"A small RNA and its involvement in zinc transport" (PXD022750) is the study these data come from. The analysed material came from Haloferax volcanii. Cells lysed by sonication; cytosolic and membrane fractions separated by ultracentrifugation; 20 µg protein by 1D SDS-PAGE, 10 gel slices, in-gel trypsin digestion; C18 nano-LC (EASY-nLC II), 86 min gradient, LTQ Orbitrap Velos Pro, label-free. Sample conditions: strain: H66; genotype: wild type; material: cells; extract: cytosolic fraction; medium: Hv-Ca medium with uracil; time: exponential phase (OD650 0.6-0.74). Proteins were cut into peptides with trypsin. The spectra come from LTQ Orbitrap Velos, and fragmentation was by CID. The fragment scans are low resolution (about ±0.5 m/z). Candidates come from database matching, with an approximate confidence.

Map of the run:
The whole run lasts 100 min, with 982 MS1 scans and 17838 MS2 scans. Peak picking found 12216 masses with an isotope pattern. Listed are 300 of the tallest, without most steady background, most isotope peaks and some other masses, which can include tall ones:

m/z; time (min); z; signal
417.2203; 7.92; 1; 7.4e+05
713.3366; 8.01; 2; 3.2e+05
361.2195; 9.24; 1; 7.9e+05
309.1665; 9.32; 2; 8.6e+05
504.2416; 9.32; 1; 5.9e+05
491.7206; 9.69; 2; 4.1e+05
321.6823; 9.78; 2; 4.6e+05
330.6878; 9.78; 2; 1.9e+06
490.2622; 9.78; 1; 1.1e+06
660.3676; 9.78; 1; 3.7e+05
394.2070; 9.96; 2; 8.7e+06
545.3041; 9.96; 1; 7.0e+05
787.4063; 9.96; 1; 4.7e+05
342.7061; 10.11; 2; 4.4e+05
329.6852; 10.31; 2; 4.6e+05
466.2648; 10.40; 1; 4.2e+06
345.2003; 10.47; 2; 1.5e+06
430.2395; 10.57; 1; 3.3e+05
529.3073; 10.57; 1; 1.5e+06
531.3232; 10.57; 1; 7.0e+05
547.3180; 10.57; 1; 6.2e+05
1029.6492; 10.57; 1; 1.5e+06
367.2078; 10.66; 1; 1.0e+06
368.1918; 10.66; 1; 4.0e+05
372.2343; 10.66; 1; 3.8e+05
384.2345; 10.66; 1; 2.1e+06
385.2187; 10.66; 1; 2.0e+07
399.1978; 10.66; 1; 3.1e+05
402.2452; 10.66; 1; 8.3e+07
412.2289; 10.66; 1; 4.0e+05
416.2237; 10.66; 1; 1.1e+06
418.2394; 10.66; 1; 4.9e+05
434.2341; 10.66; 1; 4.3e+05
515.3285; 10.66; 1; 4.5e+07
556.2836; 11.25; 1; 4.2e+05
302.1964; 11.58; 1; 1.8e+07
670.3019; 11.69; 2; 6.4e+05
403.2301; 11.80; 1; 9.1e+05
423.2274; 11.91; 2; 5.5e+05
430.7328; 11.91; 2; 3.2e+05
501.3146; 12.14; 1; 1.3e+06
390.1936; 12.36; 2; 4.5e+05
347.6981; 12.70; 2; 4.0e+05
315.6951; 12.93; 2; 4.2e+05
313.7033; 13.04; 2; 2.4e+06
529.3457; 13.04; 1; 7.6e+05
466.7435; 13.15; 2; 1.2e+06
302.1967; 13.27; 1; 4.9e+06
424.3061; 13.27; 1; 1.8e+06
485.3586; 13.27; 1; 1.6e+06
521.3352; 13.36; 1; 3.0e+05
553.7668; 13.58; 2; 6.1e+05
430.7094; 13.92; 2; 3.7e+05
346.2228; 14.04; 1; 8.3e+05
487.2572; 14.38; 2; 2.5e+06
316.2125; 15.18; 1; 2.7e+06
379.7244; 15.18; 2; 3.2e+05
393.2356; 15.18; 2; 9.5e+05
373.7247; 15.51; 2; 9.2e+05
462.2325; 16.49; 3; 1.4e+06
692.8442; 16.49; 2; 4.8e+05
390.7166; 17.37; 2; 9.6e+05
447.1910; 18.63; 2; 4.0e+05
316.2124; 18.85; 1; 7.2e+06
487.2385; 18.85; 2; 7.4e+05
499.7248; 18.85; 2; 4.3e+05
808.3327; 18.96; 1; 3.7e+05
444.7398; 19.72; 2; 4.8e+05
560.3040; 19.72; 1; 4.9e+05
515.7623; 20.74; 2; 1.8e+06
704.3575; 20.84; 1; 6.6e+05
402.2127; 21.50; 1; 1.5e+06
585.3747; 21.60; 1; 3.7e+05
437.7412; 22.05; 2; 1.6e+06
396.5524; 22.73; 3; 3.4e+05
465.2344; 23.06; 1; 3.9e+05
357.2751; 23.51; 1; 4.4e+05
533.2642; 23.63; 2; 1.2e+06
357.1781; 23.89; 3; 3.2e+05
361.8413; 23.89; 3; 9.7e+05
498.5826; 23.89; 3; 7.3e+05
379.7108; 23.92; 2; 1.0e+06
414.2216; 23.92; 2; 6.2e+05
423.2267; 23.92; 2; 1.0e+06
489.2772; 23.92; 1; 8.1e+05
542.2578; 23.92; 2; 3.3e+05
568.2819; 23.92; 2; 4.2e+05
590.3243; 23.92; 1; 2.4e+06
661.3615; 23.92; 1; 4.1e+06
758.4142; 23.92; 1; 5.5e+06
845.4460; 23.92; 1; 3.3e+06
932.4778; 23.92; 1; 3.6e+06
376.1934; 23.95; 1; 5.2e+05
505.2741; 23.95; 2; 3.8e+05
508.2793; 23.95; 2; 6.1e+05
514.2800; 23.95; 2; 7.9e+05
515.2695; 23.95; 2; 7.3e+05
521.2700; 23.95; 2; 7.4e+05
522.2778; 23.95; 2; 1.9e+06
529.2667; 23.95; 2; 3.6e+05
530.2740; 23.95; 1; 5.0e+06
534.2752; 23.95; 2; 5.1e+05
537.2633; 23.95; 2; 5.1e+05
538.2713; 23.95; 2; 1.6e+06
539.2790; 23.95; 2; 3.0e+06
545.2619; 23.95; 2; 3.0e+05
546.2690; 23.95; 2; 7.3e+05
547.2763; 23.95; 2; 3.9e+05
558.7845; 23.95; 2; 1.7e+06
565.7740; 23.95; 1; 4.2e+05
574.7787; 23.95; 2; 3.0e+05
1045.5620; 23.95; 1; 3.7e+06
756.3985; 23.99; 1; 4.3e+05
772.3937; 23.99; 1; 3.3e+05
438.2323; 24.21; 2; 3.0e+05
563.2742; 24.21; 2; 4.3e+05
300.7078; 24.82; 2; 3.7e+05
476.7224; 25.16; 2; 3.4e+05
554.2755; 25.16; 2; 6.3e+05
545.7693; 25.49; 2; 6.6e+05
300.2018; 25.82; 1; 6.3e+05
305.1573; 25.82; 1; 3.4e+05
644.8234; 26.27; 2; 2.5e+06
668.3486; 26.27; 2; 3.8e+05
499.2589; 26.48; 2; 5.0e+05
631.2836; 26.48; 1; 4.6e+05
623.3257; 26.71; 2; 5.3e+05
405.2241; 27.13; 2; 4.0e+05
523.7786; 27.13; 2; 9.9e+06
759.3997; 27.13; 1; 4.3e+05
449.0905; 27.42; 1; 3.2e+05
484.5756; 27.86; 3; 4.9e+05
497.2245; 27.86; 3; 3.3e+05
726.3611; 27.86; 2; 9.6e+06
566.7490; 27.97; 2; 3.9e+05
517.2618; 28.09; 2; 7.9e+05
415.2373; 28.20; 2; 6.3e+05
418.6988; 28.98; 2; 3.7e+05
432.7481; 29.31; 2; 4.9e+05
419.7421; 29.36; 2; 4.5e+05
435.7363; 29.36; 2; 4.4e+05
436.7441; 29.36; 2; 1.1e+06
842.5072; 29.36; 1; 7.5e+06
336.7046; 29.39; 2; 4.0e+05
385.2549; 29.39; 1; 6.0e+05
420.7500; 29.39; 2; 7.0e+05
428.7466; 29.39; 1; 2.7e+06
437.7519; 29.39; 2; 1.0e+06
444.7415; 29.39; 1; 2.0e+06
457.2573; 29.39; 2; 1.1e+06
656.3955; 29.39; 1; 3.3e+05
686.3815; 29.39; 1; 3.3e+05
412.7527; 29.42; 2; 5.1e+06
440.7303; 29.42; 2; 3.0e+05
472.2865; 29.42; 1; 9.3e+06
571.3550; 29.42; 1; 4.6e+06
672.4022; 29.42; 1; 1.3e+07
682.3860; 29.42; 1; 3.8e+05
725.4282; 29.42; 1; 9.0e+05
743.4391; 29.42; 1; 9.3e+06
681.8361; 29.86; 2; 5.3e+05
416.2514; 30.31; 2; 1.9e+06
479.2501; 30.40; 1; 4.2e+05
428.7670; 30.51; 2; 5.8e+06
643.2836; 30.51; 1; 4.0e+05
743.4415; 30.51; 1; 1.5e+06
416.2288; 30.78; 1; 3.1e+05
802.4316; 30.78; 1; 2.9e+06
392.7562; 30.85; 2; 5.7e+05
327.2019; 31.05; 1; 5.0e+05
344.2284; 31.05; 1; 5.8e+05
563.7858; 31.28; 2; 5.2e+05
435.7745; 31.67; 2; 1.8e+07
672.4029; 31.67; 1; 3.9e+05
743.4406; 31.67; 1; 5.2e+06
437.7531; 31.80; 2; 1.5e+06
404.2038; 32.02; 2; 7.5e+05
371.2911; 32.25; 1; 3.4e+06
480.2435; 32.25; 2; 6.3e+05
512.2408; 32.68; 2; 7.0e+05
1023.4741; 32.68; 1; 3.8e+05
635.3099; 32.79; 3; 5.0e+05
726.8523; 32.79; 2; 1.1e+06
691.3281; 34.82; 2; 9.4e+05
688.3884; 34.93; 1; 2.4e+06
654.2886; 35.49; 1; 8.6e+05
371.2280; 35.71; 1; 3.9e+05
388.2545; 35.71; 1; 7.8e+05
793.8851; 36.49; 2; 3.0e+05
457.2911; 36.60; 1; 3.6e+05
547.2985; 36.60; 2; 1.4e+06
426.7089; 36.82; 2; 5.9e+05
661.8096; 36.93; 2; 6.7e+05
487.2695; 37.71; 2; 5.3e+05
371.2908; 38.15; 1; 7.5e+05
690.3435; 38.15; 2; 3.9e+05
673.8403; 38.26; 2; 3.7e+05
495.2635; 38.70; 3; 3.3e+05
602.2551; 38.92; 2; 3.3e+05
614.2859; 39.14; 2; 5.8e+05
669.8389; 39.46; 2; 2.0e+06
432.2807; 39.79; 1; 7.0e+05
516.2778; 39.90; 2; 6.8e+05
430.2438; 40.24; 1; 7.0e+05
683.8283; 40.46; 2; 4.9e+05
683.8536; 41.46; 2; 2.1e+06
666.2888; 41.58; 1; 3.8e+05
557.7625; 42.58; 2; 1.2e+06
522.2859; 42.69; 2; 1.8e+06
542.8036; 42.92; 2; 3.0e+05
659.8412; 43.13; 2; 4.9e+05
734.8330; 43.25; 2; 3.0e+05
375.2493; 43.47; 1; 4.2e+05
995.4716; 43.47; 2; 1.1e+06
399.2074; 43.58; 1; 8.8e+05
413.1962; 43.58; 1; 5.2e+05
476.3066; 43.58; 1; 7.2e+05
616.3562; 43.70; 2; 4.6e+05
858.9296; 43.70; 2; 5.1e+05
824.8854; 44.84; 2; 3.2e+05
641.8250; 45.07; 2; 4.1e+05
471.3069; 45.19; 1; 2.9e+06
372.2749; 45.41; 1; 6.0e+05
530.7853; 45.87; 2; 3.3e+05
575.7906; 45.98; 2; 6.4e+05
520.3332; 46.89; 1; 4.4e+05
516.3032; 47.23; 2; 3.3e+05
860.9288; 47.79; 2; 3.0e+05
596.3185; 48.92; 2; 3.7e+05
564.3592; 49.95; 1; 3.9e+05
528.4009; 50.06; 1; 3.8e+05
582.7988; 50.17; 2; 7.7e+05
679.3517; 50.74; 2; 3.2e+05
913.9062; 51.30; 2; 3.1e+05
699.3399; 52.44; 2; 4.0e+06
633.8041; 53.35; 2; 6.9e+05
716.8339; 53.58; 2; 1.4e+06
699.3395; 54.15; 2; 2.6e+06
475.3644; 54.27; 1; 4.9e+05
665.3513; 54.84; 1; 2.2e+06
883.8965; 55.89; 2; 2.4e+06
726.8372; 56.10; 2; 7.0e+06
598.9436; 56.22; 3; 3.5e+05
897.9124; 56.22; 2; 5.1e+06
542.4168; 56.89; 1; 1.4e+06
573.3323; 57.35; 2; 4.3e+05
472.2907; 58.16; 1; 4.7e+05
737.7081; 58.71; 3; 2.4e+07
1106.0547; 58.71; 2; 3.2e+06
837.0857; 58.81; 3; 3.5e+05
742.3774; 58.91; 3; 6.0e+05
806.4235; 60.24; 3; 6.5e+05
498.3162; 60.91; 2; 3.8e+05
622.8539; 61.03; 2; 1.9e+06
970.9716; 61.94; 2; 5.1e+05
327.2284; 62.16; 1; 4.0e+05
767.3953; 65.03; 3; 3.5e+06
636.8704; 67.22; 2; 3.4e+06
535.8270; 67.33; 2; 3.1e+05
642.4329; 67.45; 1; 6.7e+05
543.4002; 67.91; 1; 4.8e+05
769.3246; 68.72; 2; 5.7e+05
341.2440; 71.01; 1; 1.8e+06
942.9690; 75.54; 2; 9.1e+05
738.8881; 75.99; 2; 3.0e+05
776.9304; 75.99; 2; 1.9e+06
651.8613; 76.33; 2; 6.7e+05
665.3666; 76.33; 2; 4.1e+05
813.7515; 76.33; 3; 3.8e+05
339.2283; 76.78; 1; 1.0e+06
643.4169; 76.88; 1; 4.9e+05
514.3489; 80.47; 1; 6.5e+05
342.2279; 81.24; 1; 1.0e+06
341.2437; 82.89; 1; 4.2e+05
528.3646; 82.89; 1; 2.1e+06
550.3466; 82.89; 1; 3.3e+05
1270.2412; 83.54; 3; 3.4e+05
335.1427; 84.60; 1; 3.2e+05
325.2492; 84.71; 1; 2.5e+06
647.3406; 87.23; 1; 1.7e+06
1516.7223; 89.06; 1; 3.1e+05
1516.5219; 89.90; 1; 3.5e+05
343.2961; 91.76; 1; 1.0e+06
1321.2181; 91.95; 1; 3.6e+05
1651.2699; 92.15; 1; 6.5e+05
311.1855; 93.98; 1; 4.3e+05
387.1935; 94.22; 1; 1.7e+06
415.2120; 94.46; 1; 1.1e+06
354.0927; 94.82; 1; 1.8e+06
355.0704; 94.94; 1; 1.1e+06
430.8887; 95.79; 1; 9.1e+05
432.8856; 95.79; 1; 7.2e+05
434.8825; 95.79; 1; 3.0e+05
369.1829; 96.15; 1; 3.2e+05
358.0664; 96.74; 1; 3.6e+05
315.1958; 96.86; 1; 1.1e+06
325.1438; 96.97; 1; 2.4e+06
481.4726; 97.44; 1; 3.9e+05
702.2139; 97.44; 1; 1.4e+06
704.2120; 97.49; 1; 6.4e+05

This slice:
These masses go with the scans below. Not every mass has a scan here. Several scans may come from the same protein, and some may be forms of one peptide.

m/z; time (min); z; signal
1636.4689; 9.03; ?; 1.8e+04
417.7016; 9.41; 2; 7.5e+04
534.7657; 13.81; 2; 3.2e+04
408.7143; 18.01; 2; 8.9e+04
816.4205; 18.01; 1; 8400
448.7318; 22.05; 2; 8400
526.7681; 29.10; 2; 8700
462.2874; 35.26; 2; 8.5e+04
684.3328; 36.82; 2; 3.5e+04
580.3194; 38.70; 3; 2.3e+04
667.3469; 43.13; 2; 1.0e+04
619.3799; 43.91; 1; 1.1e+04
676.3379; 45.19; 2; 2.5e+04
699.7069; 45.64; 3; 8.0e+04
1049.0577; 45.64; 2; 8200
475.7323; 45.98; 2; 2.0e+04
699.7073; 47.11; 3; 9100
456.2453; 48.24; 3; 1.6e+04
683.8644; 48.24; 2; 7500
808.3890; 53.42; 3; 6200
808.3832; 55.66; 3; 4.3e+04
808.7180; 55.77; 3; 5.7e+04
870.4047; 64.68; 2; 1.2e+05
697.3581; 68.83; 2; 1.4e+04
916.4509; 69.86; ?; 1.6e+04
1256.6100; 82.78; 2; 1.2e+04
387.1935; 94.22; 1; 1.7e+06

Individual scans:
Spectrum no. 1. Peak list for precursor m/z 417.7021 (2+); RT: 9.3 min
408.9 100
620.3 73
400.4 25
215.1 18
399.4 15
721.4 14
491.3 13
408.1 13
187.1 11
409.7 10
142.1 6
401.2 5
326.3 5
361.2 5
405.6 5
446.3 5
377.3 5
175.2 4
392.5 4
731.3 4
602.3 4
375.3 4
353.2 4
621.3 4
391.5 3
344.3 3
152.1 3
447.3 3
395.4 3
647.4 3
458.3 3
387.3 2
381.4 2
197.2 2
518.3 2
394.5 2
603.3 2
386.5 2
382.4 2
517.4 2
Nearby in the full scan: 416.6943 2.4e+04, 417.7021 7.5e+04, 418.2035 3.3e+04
Ions assigned:
y1 +R	175.2
y3 +SD	377.3
y4 +N	491.3
y5 +E	620.3
y6 +T	721.4
y6++	361.2
b2 +LT	215.1
b3 +E	344.3
b4 +N	458.3
y5-H2O	602.3
b2-H2O	197.2
b3-H2O	326.3
a2	187.1
a5	517.4
precursor-H2O++	408.9
y5 isotope	621.3
Call: LTENSDR
Match probability: 99%

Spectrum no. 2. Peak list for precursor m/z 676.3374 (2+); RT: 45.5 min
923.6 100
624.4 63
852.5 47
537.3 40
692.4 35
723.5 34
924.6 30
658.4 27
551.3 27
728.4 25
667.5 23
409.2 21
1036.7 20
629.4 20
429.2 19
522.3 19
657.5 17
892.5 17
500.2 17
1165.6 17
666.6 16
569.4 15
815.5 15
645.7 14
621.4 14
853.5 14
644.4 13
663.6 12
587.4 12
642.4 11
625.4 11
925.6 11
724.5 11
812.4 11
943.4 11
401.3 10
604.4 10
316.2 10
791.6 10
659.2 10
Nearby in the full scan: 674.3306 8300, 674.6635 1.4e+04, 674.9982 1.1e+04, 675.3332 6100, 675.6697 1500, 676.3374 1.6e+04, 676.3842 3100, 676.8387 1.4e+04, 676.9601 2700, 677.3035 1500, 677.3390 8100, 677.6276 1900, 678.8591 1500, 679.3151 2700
Ions assigned:
y5	537.3
y6 +S	624.4
y7 +V	723.5
y8 +E	852.5
y9 +A	923.6
y10 +I	1036.7
b3 +SPM	316.2
b4 +I	429.2
b5 +A	500.2
b6 +E	629.4
b7 +V	728.4
b8 +S	815.5
a4	401.3
precursor-H2O++	667.5
y6 isotope	625.4
y7 isotope	724.5
y8 isotope	853.5
y9 isotope	924.6
Call: SPMIAEVSGYAAR
Match probability: 95%

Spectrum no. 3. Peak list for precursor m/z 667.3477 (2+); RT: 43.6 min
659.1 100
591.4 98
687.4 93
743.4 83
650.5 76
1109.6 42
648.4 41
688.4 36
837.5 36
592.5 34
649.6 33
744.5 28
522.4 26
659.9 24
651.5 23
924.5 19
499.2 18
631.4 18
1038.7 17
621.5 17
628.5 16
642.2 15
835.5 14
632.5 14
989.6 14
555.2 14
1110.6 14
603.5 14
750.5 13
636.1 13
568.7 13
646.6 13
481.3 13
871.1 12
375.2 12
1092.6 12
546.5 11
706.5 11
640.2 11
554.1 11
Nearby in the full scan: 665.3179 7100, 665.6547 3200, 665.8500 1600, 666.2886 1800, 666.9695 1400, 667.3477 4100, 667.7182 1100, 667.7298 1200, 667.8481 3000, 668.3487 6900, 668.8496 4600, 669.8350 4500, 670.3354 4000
Ions assigned:
y5	591.4
y6 +D	706.5
y7 +E	835.5
y9++ +RD	554.1
b4	499.2
b5 +E	628.5
b6 +D	743.4
b8 +FV	989.6
b4-H2O	481.3
y5 isotope	592.5
b6 isotope	744.5
Call: LNRDEDFVIGR
Match probability: 99%

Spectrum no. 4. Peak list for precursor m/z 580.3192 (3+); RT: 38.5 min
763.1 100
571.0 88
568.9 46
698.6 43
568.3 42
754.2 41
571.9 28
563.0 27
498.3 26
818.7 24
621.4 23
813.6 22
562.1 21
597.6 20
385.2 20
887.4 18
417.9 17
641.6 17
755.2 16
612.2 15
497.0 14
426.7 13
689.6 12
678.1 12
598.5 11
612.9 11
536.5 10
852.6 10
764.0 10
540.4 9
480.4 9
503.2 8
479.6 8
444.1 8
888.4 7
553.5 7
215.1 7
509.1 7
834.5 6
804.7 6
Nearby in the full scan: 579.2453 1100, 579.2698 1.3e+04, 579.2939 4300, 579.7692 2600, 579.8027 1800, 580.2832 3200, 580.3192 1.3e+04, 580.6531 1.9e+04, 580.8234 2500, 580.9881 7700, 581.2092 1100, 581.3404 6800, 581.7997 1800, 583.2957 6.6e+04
Ions assigned:
y3 +PLR	385.2
y4 +I	498.3
y5 +V	597.6
y8 +PGT	852.6
y8++	426.7
y10++ +RA	540.4
y12++ +SD	641.6
y14++ +EN	763.1
y14+++	509.1
y15++ +T	813.6
b2 +LT	215.1
b8	887.4
b8++	444.1
b12++	621.4
b13++ +I	678.1
y4-H2O	480.4
y8-H2O	834.5
y8-H2O++	417.9
y13-H2O++	689.6
y15-H2O++	804.7
y13++ or y6	698.6
b8 isotope	888.4
Call: LTENSDRAPGTVIPLR
Match probability: 99%

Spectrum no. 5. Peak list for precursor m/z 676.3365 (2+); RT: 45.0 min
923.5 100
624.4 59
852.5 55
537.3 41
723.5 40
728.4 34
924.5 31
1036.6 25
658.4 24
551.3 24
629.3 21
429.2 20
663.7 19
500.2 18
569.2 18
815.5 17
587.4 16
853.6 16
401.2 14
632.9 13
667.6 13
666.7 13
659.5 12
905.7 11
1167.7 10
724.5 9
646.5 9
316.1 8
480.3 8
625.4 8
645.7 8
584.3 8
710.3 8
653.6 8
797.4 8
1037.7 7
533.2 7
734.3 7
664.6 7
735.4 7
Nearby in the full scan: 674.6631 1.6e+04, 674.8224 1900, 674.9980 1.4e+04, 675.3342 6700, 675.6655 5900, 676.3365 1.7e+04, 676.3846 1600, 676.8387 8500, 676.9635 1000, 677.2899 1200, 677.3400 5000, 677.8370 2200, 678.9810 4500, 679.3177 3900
The same precursor as scan 2 and at about the same time. Recurring here: scan 2's b7, b8, y5, y6, y7, y8, y9 and y10.
Ions assigned:
y4	480.3
y5 +G	537.3
y6 +S	624.4
y7 +V	723.5
y8 +E	852.5
y9 +A	923.5
y10 +I	1036.6
y11 +M	1167.7
y11++	584.3
y12++ +P	632.9
b3 +SPM	316.1
b4 +I	429.2
b5 +A	500.2
b6 +E	629.3
b7 +V	728.4
b8 +S	815.5
b7-H2O	710.3
b8-H2O	797.4
a4	401.2
precursor-H2O++	667.6
y6 isotope	625.4
y7 isotope	724.5
y8 isotope	853.6
y9 isotope	924.5
y10 isotope	1037.7
Call: SPMIAEVSGYAAR
Match probability: 99%

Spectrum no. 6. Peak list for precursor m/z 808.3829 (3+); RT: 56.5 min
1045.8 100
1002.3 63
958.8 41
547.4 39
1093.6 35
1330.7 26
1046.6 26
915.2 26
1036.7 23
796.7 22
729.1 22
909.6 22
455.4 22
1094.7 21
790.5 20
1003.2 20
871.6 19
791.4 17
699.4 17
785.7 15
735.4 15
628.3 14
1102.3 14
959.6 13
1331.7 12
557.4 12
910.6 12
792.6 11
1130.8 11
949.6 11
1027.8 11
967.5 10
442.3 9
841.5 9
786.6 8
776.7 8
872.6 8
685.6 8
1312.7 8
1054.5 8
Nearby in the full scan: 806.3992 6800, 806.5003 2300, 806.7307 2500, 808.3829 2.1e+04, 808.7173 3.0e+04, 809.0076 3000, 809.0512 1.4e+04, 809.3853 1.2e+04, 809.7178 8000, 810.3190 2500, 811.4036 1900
Ions assigned:
y4	442.3
y5 +N[+0.9840]	557.4
y6 +A	628.3
y7 +A	699.4
y9 +PI	909.6
y9++	455.4
y11 +PS	1093.6
y11++	547.4
y13++ +FE	685.6
y14++ +S	729.1
y15++ +I	785.7
y17++ +GD	871.6
y18++ +S	915.2
y19++ +S	958.8
y20++ +S	1002.3
y21++ +S	1045.8
y22++ +L	1102.3
y22+++	735.4
y23++ +G	1130.8
b10	967.5
b11 +S	1054.5
b13 +FE	1330.7
y15-H2O++	776.7
b13-H2O	1312.7
b10-H2O or y19-H2O++	949.6
y21-H2O++ or b11-H2O	1036.7
y9 isotope	910.6
y11 isotope	1094.7
b13 isotope	1331.7
Call: YGLSSSSGDISFEPSPIAAN[+0.9840]GTHK
Match probability: 95%

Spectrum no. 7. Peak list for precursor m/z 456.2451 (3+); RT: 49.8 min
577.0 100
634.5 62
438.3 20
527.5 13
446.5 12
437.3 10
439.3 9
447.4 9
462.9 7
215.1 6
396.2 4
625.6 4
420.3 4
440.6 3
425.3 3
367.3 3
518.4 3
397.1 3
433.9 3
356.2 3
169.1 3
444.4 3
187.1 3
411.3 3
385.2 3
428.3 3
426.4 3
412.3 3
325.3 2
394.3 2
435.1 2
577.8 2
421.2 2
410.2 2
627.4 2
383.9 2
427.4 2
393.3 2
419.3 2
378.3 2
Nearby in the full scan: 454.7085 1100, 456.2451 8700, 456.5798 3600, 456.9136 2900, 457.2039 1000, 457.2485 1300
Ions assigned:
y8++	462.9
y9++ +E	527.5
y10++ +V	577.0
y11++ +D	634.5
b2 +VD	215.1
a2	187.1
Call: VDVEGHELEVLK
Match probability: 99%

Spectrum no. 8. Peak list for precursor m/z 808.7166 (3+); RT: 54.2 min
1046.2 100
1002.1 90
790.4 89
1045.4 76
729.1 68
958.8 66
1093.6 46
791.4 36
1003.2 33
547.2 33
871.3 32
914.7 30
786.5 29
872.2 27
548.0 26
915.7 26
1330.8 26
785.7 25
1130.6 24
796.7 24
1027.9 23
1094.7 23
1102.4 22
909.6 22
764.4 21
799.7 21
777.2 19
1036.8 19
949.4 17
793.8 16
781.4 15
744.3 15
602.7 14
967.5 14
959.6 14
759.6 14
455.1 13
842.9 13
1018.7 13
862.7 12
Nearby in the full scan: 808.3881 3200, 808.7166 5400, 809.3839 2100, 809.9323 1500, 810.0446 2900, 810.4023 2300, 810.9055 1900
Ions assigned:
y9	909.6
y11 +PS	1093.6
y14++ +SFE	729.1
y15++ +I	785.7
y16++ +D	842.9
y17++ +G	871.3
y19++ +SS	958.8
y20++ +S	1002.1
y21++ +S	1045.4
y22++ +L	1102.4
b10	967.5
b13 +SFE	1330.8
b10-H2O or y19-H2O++	949.4
y11 isotope	1094.7
Call: YGLSSSSGDISFEPSPIAAN[+0.9840]GTHK as its M+1 isotope
Match probability: 60%
Alternatives: anything else (prob. 40%)

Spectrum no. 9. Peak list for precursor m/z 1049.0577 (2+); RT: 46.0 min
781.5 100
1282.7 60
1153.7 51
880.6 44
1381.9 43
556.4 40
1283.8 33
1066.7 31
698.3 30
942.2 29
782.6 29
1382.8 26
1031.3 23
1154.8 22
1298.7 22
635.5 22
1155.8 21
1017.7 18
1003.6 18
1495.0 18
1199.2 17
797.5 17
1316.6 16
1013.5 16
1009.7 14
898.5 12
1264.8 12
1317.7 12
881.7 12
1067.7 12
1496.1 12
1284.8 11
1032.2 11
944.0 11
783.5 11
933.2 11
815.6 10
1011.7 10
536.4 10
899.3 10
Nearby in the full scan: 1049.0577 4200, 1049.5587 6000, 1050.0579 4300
Ions assigned:
y5	556.4
y7 +PK	781.5
y8 +V	880.6
y9 +E	1009.7
y10 +G	1066.7
y11 +S	1153.7
y12 +E	1282.7
y13 +V	1381.9
y14 +L	1495.0
y17++ +GDE	898.5
y18++ +S	942.2
b13	1316.6
y12-H2O	1264.8
y18-H2O++	933.2
b7-H2O	698.3
b8-H2O	797.5
b10-H2O	1013.5
b13-H2O	1298.7
a10	1003.6
y7 isotope	782.6
y8 isotope	881.7
y10 isotope	1067.7
y11 isotope	1154.8
y12 isotope	1283.8
b13 isotope	1317.7
y13 isotope	1382.8
y14 isotope	1496.1
Call: TISGDELVESGEVPKPNVVK
Match probability: 99%

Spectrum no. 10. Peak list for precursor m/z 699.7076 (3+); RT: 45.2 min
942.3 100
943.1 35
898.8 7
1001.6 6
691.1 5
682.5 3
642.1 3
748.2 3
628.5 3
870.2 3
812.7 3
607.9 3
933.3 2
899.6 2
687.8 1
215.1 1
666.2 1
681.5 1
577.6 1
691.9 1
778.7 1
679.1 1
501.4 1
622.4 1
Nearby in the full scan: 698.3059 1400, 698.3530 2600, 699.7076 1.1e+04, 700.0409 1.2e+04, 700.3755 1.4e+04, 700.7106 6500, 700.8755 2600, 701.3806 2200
Ions assigned:
y12++	642.1
y14++ +LV	748.2
y15++ +E	812.7
y16++ +D	870.2
y17++ +G	898.8
y18++ +S	942.3
y18+++	628.5
y13-H2O++	682.5
Call: TISGDELVESGEVPKPNVVK
Match probability: 90%

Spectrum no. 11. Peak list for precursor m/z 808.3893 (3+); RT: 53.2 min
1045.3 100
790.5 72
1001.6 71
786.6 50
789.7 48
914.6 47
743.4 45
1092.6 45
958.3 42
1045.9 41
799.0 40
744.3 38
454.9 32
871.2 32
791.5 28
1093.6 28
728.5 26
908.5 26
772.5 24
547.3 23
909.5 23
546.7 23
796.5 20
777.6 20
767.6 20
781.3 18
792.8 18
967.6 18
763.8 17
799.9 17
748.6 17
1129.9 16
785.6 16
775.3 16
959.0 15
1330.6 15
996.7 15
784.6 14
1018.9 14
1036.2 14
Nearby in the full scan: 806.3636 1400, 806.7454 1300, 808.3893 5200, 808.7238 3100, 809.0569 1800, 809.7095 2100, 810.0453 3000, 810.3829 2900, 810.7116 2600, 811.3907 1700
Ions assigned:
y9	908.5
y9++	454.9
y11 +PS	1092.6
y11++	546.7
y14++ +SFE	728.5
y17++ +GDI	871.2
y18++ +S	914.6
y19++ +S	958.3
y20++ +S	1001.6
y21++ +S	1045.3
b10	967.6
b13 +SFE	1330.6
y21-H2O++	1036.2
y11 isotope	1093.6
Call: YGLSSSSGDISFEPSPIAANGTHK as its M+1 isotope
Match probability: 90%

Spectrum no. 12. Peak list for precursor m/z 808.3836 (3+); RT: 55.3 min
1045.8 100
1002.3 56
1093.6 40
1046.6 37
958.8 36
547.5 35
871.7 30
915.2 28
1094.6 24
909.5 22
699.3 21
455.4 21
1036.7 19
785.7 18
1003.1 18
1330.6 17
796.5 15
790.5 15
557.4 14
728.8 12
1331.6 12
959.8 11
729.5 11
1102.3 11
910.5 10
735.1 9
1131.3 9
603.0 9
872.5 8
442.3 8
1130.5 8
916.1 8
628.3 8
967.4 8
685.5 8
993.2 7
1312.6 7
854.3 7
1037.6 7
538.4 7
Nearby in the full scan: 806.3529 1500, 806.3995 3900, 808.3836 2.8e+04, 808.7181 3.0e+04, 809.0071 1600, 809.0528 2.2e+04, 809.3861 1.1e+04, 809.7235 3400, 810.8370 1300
The same precursor as scan 6. Recurring here: scan 6's y15++, y17++, y18++, y19++, y20++, y21++, y22++ and y22+++.
Ions assigned:
y4	442.3
y5 +N[+0.9840]	557.4
y6 +A	628.3
y7 +A	699.3
y9 +PI	909.5
y9++	455.4
y11 +PS	1093.6
y11++	547.5
y13++ +FE	685.5
y14++ +S	728.8
y15++ +I	785.7
y17++ +GD	871.7
y18++ +S	915.2
y19++ +S	958.8
y20++ +S	1002.3
y21++ +S	1045.8
y22++ +L	1102.3
y22+++	735.1
b10	967.4
b13 +SFE	1330.6
y12-H2O++	603.0
y20-H2O++	993.2
y21-H2O++	1036.7
b13-H2O	1312.6
y9 isotope	910.5
y11 isotope	1094.6
b13 isotope	1331.6
Call: YGLSSSSGDISFEPSPIAAN[+0.9840]GTHK
Match probability: 95%

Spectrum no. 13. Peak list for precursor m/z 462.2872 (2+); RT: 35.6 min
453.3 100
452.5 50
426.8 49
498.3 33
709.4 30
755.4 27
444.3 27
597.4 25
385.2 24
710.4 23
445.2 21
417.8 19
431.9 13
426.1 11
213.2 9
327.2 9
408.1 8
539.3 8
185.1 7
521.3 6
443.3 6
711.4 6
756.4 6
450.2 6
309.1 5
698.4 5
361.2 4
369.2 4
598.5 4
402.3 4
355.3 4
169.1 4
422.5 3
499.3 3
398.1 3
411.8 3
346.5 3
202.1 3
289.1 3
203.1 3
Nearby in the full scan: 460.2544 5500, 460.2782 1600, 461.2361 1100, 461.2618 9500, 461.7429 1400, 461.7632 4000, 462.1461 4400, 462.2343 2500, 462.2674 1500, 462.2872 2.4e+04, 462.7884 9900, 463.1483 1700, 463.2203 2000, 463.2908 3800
Compared with scan 4, this peptide measures about 815.38 Da lighter. Shared peaks include scan 4's y3, y4, y5 and y8++.
Ions assigned:
y3 +PLR	385.2
y4 +I	498.3
y5 +V	597.4
y6 +T	698.4
y7 +G	755.4
y8++ +P	426.8
b2 +AP	169.1
b4 +GT	327.2
b5 +V	426.1
b6 +I	539.3
y8-H2O++	417.8
b4-H2O	309.1
b6-H2O	521.3
precursor-H2O++	453.3
y4 isotope	499.3
y5 isotope	598.5
y7 isotope	756.4
Call: APGTVIPLR
Match probability: 99%

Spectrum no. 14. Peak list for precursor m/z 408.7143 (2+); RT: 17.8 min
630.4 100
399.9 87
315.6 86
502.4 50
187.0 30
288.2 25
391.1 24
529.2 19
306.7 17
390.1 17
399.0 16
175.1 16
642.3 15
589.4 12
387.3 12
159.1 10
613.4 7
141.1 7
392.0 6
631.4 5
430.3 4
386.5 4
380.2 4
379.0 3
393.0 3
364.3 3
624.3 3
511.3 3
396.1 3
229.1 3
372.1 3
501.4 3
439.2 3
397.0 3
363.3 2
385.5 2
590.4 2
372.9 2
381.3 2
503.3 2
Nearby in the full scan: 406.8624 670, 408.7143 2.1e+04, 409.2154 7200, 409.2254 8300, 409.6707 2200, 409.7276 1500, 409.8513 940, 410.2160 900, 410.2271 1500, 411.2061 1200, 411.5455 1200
Ions assigned:
y1 +R	175.1
y2 +I	288.2
y3 +V	387.3
y4 +D	502.4
y5 +Q	630.4
y5++	315.6
y6++ +E	380.2
b2 +GE	187.0
b4 +QD	430.3
b5 +V	529.2
b6 +I	642.3
y5-NH3	613.4
y5-H2O++	306.7
b5-H2O	511.3
b6-H2O	624.3
a2	159.1
precursor-H2O++	399.9
y4 isotope	503.3
y5 isotope	631.4
Call: GEQDVIR
Match probability: 95%

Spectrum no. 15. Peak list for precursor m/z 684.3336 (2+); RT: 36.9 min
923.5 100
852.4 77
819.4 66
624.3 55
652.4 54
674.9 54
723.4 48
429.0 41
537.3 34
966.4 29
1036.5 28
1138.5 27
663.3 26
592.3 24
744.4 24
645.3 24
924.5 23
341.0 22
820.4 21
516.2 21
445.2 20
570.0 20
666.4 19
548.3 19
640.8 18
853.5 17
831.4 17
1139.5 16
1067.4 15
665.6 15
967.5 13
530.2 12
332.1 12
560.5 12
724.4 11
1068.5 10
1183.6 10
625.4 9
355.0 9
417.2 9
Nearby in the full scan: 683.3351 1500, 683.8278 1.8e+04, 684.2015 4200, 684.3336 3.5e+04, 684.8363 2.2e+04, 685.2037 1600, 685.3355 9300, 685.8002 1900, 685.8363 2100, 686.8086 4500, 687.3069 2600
Relative to scan 2, this peptide measures about 15.99 Da heavier. The peaks in common include scan 2's y5, y6, y7, y8, y9 and y10. Moved by the same mass: scan 2's b3 to 332.1, b4 to 445.2, b5 to 516.2, b6 to 645.3, b7 to 744.4.
Ions assigned:
y5	537.3
y6 +S	624.3
y7 +V	723.4
y8 +E	852.4
y9 +A	923.5
y10 +I	1036.5
y11 +M[+15.9949]	1183.6
y11++	592.3
y12++ +P	640.8
b3 +SPM[+15.9949]	332.1
b4 +I	445.2
b5 +A	516.2
b6 +E	645.3
b7 +V	744.4
b8 +S	831.4
a4	417.2
precursor-H2O++	674.9
y6 isotope	625.4
y7 isotope	724.4
y8 isotope	853.5
y9 isotope	924.5
Call: SPM[+15.9949]IAEVSGYAAR
Match probability: 99%

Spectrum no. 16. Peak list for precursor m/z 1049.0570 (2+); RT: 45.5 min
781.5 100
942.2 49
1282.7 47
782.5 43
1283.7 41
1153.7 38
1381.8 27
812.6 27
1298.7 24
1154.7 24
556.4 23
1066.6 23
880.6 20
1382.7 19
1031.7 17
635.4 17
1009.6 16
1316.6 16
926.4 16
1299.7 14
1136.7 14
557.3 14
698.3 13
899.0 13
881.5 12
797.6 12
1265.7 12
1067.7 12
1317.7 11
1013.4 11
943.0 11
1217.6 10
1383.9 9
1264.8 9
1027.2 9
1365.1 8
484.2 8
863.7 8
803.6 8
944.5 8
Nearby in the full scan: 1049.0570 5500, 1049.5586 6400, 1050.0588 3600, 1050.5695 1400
Same precursor as scan 9 and at about the same time. The peaks in common include that scan's y7, y8, y9, y10, y11, y12, y13 and y18++.
Ions assigned:
y5	556.4
y7 +PK	781.5
y8 +V	880.6
y9 +E	1009.6
y10 +G	1066.6
y11 +S	1153.7
y12 +E	1282.7
y13 +V	1381.8
y15++ +EL	812.6
y18++ +SGD	942.2
b9	944.5
b12 +SGE	1217.6
b13 +V	1316.6
y8-NH3	863.7
y11-NH3	1136.7
y12-NH3	1265.7
y15-H2O++	803.6
b7-H2O	698.3
b8-H2O	797.6
b9-H2O	926.4
y7 isotope	782.5
y8 isotope	881.5
y10 isotope	1067.7
y11 isotope	1154.7
y12 isotope	1283.7
b13 isotope	1317.7
y13 isotope	1382.7
Call: TISGDELVESGEVPKPNVVK
Match probability: 99%

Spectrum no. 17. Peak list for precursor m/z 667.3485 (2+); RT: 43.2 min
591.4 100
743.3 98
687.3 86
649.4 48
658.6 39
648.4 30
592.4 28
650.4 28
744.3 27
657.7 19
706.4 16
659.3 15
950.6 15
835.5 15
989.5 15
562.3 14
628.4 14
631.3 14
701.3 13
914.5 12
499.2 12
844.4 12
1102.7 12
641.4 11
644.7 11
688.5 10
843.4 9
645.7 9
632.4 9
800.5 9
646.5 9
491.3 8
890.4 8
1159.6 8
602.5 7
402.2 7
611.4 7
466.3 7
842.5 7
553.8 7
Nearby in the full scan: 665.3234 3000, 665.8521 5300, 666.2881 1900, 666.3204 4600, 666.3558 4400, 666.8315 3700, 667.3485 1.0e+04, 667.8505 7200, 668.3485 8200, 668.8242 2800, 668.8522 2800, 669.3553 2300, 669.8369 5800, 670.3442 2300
Same precursor as scan 3 and at about the same time. Shared peaks include that scan's b4, b5, b6, b8, y5, y6, y7 and y9++.
Ions assigned:
y5	591.4
y6 +D	706.4
y7 +E	835.5
y8 +D	950.6
y9++ +R	553.8
b4	499.2
b5 +E	628.4
b6 +D	743.3
b7 +F	890.4
b8 +V	989.5
b9 +I	1102.7
b10 +G	1159.6
b5-NH3	611.4
precursor-H2O++	658.6
y5 isotope	592.4
b6 isotope	744.3
Call: LNRDEDFVIGR
Match probability: 99%

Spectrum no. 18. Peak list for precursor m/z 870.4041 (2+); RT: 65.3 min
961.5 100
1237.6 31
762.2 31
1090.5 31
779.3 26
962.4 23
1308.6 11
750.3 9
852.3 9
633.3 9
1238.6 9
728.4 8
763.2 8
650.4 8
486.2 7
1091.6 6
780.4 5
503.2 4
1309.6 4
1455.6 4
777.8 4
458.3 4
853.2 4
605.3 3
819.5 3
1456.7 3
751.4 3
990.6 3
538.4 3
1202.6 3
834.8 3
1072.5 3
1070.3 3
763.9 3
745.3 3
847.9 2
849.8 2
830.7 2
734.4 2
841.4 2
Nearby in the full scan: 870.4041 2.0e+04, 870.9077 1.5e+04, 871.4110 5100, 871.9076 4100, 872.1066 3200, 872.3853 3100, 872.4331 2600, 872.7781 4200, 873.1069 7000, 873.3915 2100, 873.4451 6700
Ions assigned:
y4	538.4
y6 +PD	750.3
y8 +PN	961.5
y9 +E	1090.5
y10 +F	1237.6
y11 +A	1308.6
y12 +F	1455.6
y12++	728.4
y13++ +V	777.8
b5	503.2
b6 +F	650.4
b7 +E	779.3
b9 +PN	990.6
b11 +PD	1202.6
y9-H2O	1072.5
b5-NH3	486.2
b6-NH3	633.3
b7 isotope	780.4
y8 isotope	962.4
y9 isotope	1091.6
y10 isotope	1238.6
y11 isotope	1309.6
y12 isotope	1456.7
Call: ANVFAFEPNPDTFDR
Match probability: 99%

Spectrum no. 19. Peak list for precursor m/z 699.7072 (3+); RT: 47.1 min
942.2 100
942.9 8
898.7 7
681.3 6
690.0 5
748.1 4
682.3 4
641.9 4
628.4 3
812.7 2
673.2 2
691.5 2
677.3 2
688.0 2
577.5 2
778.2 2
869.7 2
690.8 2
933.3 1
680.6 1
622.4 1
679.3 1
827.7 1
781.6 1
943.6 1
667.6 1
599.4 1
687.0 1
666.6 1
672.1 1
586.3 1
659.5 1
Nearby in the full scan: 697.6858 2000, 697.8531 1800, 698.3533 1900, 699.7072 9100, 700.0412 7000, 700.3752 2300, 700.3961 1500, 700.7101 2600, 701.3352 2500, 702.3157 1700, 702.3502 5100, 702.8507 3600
Same precursor as scan 10, but 2 min later. The peaks in common include that scan's y12++, y14++, y15++, y17++ and y18++.
Ions assigned:
y12++	641.9
y13++ +V	691.5
y14++ +L	748.1
y15++ +E	812.7
y17++ +GD	898.7
y18++ +S	942.2
Call: TISGDELVESGEVPKPNVVK
Match probability: 90%

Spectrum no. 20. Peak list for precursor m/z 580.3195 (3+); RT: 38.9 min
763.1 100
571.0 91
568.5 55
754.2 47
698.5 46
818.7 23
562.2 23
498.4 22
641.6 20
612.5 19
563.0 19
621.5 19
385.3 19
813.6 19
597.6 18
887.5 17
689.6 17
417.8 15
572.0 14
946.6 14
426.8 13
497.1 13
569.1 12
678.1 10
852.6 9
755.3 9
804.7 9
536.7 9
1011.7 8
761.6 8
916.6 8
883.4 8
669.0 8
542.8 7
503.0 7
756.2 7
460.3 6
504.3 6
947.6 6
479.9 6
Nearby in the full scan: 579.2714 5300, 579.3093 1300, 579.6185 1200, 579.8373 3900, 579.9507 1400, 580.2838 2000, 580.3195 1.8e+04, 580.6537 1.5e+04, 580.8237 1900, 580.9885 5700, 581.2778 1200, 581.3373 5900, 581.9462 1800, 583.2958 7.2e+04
Same precursor as scan 4 and at about the same time. Shared peaks include that scan's b13++, y3, y4, y8, y8++, y12++, y14++ and y15++.
Ions assigned:
y3 +PLR	385.3
y4 +I	498.4
y8	852.6
y8++	426.8
y12++	641.6
y14++ +EN	763.1
y15++ +T	813.6
y15+++	542.8
b8	887.5
b12++	621.5
b13++ +I	678.1
y8-H2O++	417.8
y13-H2O++	689.6
y14-H2O++	754.2
b12-H2O++	612.5
b13-H2O++	669.0
y6 or y13++	698.5
Call: LTENSDRAPGTVIPLR
Match probability: 99%

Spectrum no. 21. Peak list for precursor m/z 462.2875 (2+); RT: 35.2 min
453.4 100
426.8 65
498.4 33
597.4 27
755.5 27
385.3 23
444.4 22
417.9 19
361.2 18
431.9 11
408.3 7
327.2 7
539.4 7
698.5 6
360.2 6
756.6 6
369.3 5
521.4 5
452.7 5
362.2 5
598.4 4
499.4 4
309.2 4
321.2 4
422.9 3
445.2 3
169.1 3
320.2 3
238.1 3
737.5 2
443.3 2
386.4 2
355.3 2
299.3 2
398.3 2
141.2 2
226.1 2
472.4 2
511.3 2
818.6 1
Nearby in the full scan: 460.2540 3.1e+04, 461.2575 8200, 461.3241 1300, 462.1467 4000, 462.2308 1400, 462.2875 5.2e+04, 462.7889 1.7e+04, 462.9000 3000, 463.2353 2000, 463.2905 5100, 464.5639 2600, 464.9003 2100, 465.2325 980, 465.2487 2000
The same precursor as scan 13 and at about the same time. Shared peaks include scan 13's b4, b6, y3, y4, y5, y6, y7 and y8++.
Ions assigned:
y3 +PLR	385.3
y4 +I	498.4
y5 +V	597.4
y6 +T	698.5
y7 +G	755.5
y8++ +P	426.8
b2 +AP	169.1
b3 +G	226.1
b4 +T	327.2
b6 +VI	539.4
y7-H2O	737.5
y8-H2O++	417.9
b4-H2O	309.2
b5-H2O	408.3
b6-H2O	521.4
a2	141.2
precursor-H2O++	453.4
y3 isotope	386.4
y4 isotope	499.4
y5 isotope	598.4
y7 isotope	756.6
Call: APGTVIPLR
Match probability: 99%

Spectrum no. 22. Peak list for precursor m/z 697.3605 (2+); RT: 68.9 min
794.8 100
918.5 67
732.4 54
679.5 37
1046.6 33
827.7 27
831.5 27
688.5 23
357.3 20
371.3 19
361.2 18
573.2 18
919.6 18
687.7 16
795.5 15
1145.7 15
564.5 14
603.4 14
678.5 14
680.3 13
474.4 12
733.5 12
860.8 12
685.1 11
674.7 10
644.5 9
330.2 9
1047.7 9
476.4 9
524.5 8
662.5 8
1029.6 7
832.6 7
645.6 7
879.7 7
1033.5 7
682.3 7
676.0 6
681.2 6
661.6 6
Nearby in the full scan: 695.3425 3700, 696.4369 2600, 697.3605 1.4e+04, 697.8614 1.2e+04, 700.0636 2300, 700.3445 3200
Ions assigned:
y2 +WR	361.2
y3 +I	474.4
y4 +E	603.4
y5 +E	732.4
y6 +V	831.5
y7 +S	918.5
y8 +Q	1046.6
y9 +V	1145.7
b4	476.4
b6 +SV	662.5
b9 +EEI	1033.5
y8-NH3	1029.6
y9-H2O++	564.5
b3-H2O	330.2
b6-H2O	644.5
precursor-H2O++	688.5
y5 isotope	733.5
y6 isotope	832.6
y7 isotope	919.6
y8 isotope	1047.7
Call: FTVQSVEEIWR
Match probability: 99%

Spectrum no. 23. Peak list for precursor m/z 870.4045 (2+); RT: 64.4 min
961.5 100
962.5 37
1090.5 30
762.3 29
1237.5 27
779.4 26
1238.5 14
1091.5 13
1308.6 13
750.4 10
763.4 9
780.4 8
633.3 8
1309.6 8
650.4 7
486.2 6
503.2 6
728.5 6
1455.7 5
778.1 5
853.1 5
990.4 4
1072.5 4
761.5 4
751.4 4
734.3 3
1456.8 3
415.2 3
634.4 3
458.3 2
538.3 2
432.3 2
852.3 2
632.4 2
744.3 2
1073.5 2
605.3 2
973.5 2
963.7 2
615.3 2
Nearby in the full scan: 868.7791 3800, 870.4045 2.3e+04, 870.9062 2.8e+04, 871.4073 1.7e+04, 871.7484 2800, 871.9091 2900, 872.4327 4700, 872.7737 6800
The same precursor as scan 18. The peaks in common include that scan's y6, y8, y9, y10, y11, y12, y12++ and y13++.
Ions assigned:
y4	538.3
y6 +PD	750.4
y8 +PN	961.5
y9 +E	1090.5
y10 +F	1237.5
y11 +A	1308.6
y12 +F	1455.7
y12++	728.5
y13++ +V	778.1
b4	432.3
b5 +A	503.2
b6 +F	650.4
b7 +E	779.4
b9 +PN	990.4
y9-H2O	1072.5
b4-NH3	415.2
b5-NH3	486.2
b6-H2O	632.4
b6-NH3	633.3
b7-NH3	762.3
b9-NH3	973.5
b6-NH3 isotope	634.4
b7-NH3 isotope	763.4
b7 isotope	780.4
y8 isotope	962.5
y9 isotope	1091.5
y10 isotope	1238.5
y11 isotope	1309.6
y12 isotope	1456.8
Call: ANVFAFEPNPDTFDR
Match probability: 99%

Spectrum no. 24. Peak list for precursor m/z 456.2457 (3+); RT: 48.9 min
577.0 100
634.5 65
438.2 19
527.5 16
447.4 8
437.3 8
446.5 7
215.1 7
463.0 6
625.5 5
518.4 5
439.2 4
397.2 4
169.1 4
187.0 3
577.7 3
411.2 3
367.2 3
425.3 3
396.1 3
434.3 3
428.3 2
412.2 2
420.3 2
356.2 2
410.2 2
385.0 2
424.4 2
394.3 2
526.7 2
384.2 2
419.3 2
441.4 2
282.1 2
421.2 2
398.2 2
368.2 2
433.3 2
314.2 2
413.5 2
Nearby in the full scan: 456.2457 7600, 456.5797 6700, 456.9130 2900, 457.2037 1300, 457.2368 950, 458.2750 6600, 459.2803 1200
Same precursor as scan 7. Recurring here: that scan's b2, y8++, y9++, y10++ and y11++.
Ions assigned:
y7++	434.3
y8++ +G	463.0
y9++ +E	527.5
y10++ +V	577.0
y11++ +D	634.5
b2 +VD	215.1
a2	187.0
Call: VDVEGHELEVLK
Match probability: 90%

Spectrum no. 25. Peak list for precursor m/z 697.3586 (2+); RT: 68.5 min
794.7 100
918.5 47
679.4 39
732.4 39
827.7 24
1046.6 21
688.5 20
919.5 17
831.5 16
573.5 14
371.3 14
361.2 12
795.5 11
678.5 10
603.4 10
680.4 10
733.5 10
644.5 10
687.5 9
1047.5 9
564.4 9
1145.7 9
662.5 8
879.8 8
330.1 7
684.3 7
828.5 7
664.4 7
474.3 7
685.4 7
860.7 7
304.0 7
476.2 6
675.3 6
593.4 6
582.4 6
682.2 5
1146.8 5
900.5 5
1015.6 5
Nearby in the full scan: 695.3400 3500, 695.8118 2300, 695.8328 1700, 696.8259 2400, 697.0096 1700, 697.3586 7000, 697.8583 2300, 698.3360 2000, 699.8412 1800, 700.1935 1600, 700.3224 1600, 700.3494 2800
The same precursor as scan 22 and at about the same time. The peaks in common include that scan's y2, y3, y4, y5, y6, y7, y8 and y9.
Ions assigned:
y2 +WR	361.2
y3 +I	474.3
y4 +E	603.4
y5 +E	732.4
y6 +V	831.5
y7 +S	918.5
y8 +Q	1046.6
y9 +V	1145.7
y9++	573.5
b4	476.2
b6 +SV	662.5
y7-H2O	900.5
y9-H2O++	564.4
b3-H2O	330.1
b6-H2O	644.5
b9-H2O	1015.6
precursor-H2O++	688.5
y5 isotope	733.5
y7 isotope	919.5
y8 isotope	1047.5
y9 isotope	1146.8
Call: FTVQSVEEIWR
Match probability: 99%

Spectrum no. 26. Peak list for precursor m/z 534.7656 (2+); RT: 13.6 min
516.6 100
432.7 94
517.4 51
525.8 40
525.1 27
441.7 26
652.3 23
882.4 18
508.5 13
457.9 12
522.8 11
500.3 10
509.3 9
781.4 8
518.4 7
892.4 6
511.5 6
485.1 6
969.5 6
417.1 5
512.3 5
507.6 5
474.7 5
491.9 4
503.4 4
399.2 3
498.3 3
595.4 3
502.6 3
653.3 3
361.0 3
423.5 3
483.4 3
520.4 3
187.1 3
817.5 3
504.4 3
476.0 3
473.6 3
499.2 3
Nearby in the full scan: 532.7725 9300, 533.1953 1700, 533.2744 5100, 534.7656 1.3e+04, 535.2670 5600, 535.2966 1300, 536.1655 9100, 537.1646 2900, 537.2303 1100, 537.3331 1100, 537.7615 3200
Ions assigned:
y5	595.4
y6 +G	652.3
y8 +TE	882.4
y8++	441.7
y9 +S	969.5
b2 +VS	187.1
b4 +TE	417.1
y8-H2O++	432.7
b4-H2O	399.2
precursor-H2O++	525.8
y6 isotope	653.3
Call: VSTEGSM[+15.9949]TIK
Match probability: 99%

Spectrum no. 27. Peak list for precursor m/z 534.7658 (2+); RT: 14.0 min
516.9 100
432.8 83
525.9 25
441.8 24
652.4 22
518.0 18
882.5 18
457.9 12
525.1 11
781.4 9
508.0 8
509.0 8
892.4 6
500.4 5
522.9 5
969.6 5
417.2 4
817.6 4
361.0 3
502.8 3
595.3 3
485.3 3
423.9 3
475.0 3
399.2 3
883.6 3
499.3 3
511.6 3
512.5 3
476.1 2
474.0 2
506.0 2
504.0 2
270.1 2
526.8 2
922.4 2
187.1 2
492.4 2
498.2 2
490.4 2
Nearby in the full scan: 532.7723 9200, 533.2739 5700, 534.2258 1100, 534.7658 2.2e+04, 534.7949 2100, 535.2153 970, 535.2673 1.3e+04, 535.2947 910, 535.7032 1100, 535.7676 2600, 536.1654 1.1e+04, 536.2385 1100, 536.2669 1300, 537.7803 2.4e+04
Same precursor as scan 26 and at about the same time. Shared peaks include scan 26's b2, b4, y5, y6, y8, y8++ and y9.
Ions assigned:
y5	595.3
y6 +G	652.4
y7 +E	781.4
y8 +T	882.5
y8++	441.8
y9 +S	969.6
y9++	485.3
b2 +VS	187.1
b4 +TE	417.2
b9	922.4
y4-H2O	490.4
y8-H2O++	432.8
b3-H2O	270.1
b4-H2O	399.2
precursor-H2O++	525.9
y8 isotope	883.6
Call: VSTEGSM[+15.9949]TIK
Match probability: 99%

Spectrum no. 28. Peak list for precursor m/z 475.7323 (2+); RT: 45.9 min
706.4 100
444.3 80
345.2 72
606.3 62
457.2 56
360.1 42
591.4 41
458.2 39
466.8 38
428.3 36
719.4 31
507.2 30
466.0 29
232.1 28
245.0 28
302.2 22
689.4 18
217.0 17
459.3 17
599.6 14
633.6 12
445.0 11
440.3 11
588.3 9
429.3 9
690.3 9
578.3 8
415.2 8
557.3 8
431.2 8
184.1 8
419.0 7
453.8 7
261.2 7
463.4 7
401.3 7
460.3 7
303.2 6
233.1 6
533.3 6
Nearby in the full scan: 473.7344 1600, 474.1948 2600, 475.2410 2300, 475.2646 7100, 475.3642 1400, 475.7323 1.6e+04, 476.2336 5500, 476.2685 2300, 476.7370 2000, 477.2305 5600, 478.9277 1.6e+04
Against scan 3, this peptide measures about 383.23 Da lighter. Shared peaks include scan 3's y5 and y6. Shifted by that mass: that scan's b5 to 245.0 (b2 here), b6 to 360.1 (b3 here), b8 to 606.3 (b5 here).
Ions assigned:
y2 +GR	232.1
y3 +I	345.2
y4 +V	444.3
y5 +F	591.4
y6 +D	706.4
b2 +DE	245.0
b3 +D	360.1
b4 +F	507.2
b5 +V	606.3
b6 +I	719.4
y6-NH3	689.4
b5-H2O	588.3
a2	217.0
precursor-H2O++	466.8
y6-NH3 isotope	690.3
Call: DEDFVIGR
Match probability: 99%

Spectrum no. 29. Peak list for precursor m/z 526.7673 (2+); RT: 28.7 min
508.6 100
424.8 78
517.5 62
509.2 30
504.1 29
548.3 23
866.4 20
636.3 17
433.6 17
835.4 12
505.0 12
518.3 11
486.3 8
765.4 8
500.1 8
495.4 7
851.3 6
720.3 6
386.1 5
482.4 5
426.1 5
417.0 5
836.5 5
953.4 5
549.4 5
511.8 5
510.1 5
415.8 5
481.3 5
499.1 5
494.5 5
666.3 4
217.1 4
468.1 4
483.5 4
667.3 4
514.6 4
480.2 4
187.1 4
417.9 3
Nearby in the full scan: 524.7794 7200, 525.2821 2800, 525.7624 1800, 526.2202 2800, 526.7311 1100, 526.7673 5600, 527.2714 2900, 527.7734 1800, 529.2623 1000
Against scan 26, the neutral mass is about 16.00 Da lighter. The peaks in common include that scan's b2. Shifted by that mass, divided by the ion's charge: scan 26's y6 to 636.3, y8 to 866.4, y8++ to 433.6, y9 to 953.4.
Ions assigned:
y6	636.3
y7 +E	765.4
y8 +T	866.4
y8++	433.6
y9 +S	953.4
b2 +VS	187.1
y8-H2O++	424.8
precursor-H2O++	517.5
Call: VSTEGSMTIK
Match probability: 90%

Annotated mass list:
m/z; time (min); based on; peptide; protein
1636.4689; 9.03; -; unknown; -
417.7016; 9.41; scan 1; LTENSDR; aglP
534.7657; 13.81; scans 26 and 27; VSTEGSM[+15.9949]TIK; aglP
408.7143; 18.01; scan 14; GEQDVIR; aglP
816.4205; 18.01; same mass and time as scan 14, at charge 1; GEQDVIR; aglP
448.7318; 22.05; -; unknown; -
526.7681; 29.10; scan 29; VSTEGSMTIK; aglP
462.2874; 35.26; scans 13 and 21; APGTVIPLR; aglP
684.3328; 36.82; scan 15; SPM[+15.9949]IAEVSGYAAR; aglP
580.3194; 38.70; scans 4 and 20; LTENSDRAPGTVIPLR; aglP
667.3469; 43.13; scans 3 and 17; LNRDEDFVIGR; aglP
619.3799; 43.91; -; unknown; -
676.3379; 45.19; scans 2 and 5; SPMIAEVSGYAAR; aglP
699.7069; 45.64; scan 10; TISGDELVESGEVPKPNVVK; aglP
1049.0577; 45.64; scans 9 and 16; TISGDELVESGEVPKPNVVK; aglP
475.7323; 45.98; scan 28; DEDFVIGR; aglP
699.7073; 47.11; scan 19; TISGDELVESGEVPKPNVVK; aglP
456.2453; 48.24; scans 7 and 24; VDVEGHELEVLK; aglP
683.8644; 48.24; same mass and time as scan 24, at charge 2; VDVEGHELEVLK; aglP
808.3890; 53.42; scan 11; YGLSSSSGDISFEPSPIAANGTHK as its M+1 isotope; aglP
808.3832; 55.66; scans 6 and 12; YGLSSSSGDISFEPSPIAAN[+0.9840]GTHK; aglP
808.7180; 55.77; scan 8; YGLSSSSGDISFEPSPIAAN[+0.9840]GTHK as its M+1 isotope (uncertain); aglP, if the peptide is right
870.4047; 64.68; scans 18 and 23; ANVFAFEPNPDTFDR; aglP
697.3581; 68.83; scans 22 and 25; FTVQSVEEIWR; aglP
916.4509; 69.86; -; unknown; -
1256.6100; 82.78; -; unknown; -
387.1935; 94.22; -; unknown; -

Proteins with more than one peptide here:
- Scans 1, 2, 3, 4, 5, 6, 7, 9, 10, 11, 12, 13, 14, 15, 16, 17, 18, 19, 20, 21, 22, 23, 24, 25, 26, 27, 28 and 29: 13 peptides of Hexuronic acid methyltransferase AglP (aglP, D4GYG5). These scans cover residues 23-46, 52-58, 88-184 and 225-235 of its 239 residues. Scan 8 may belong here too.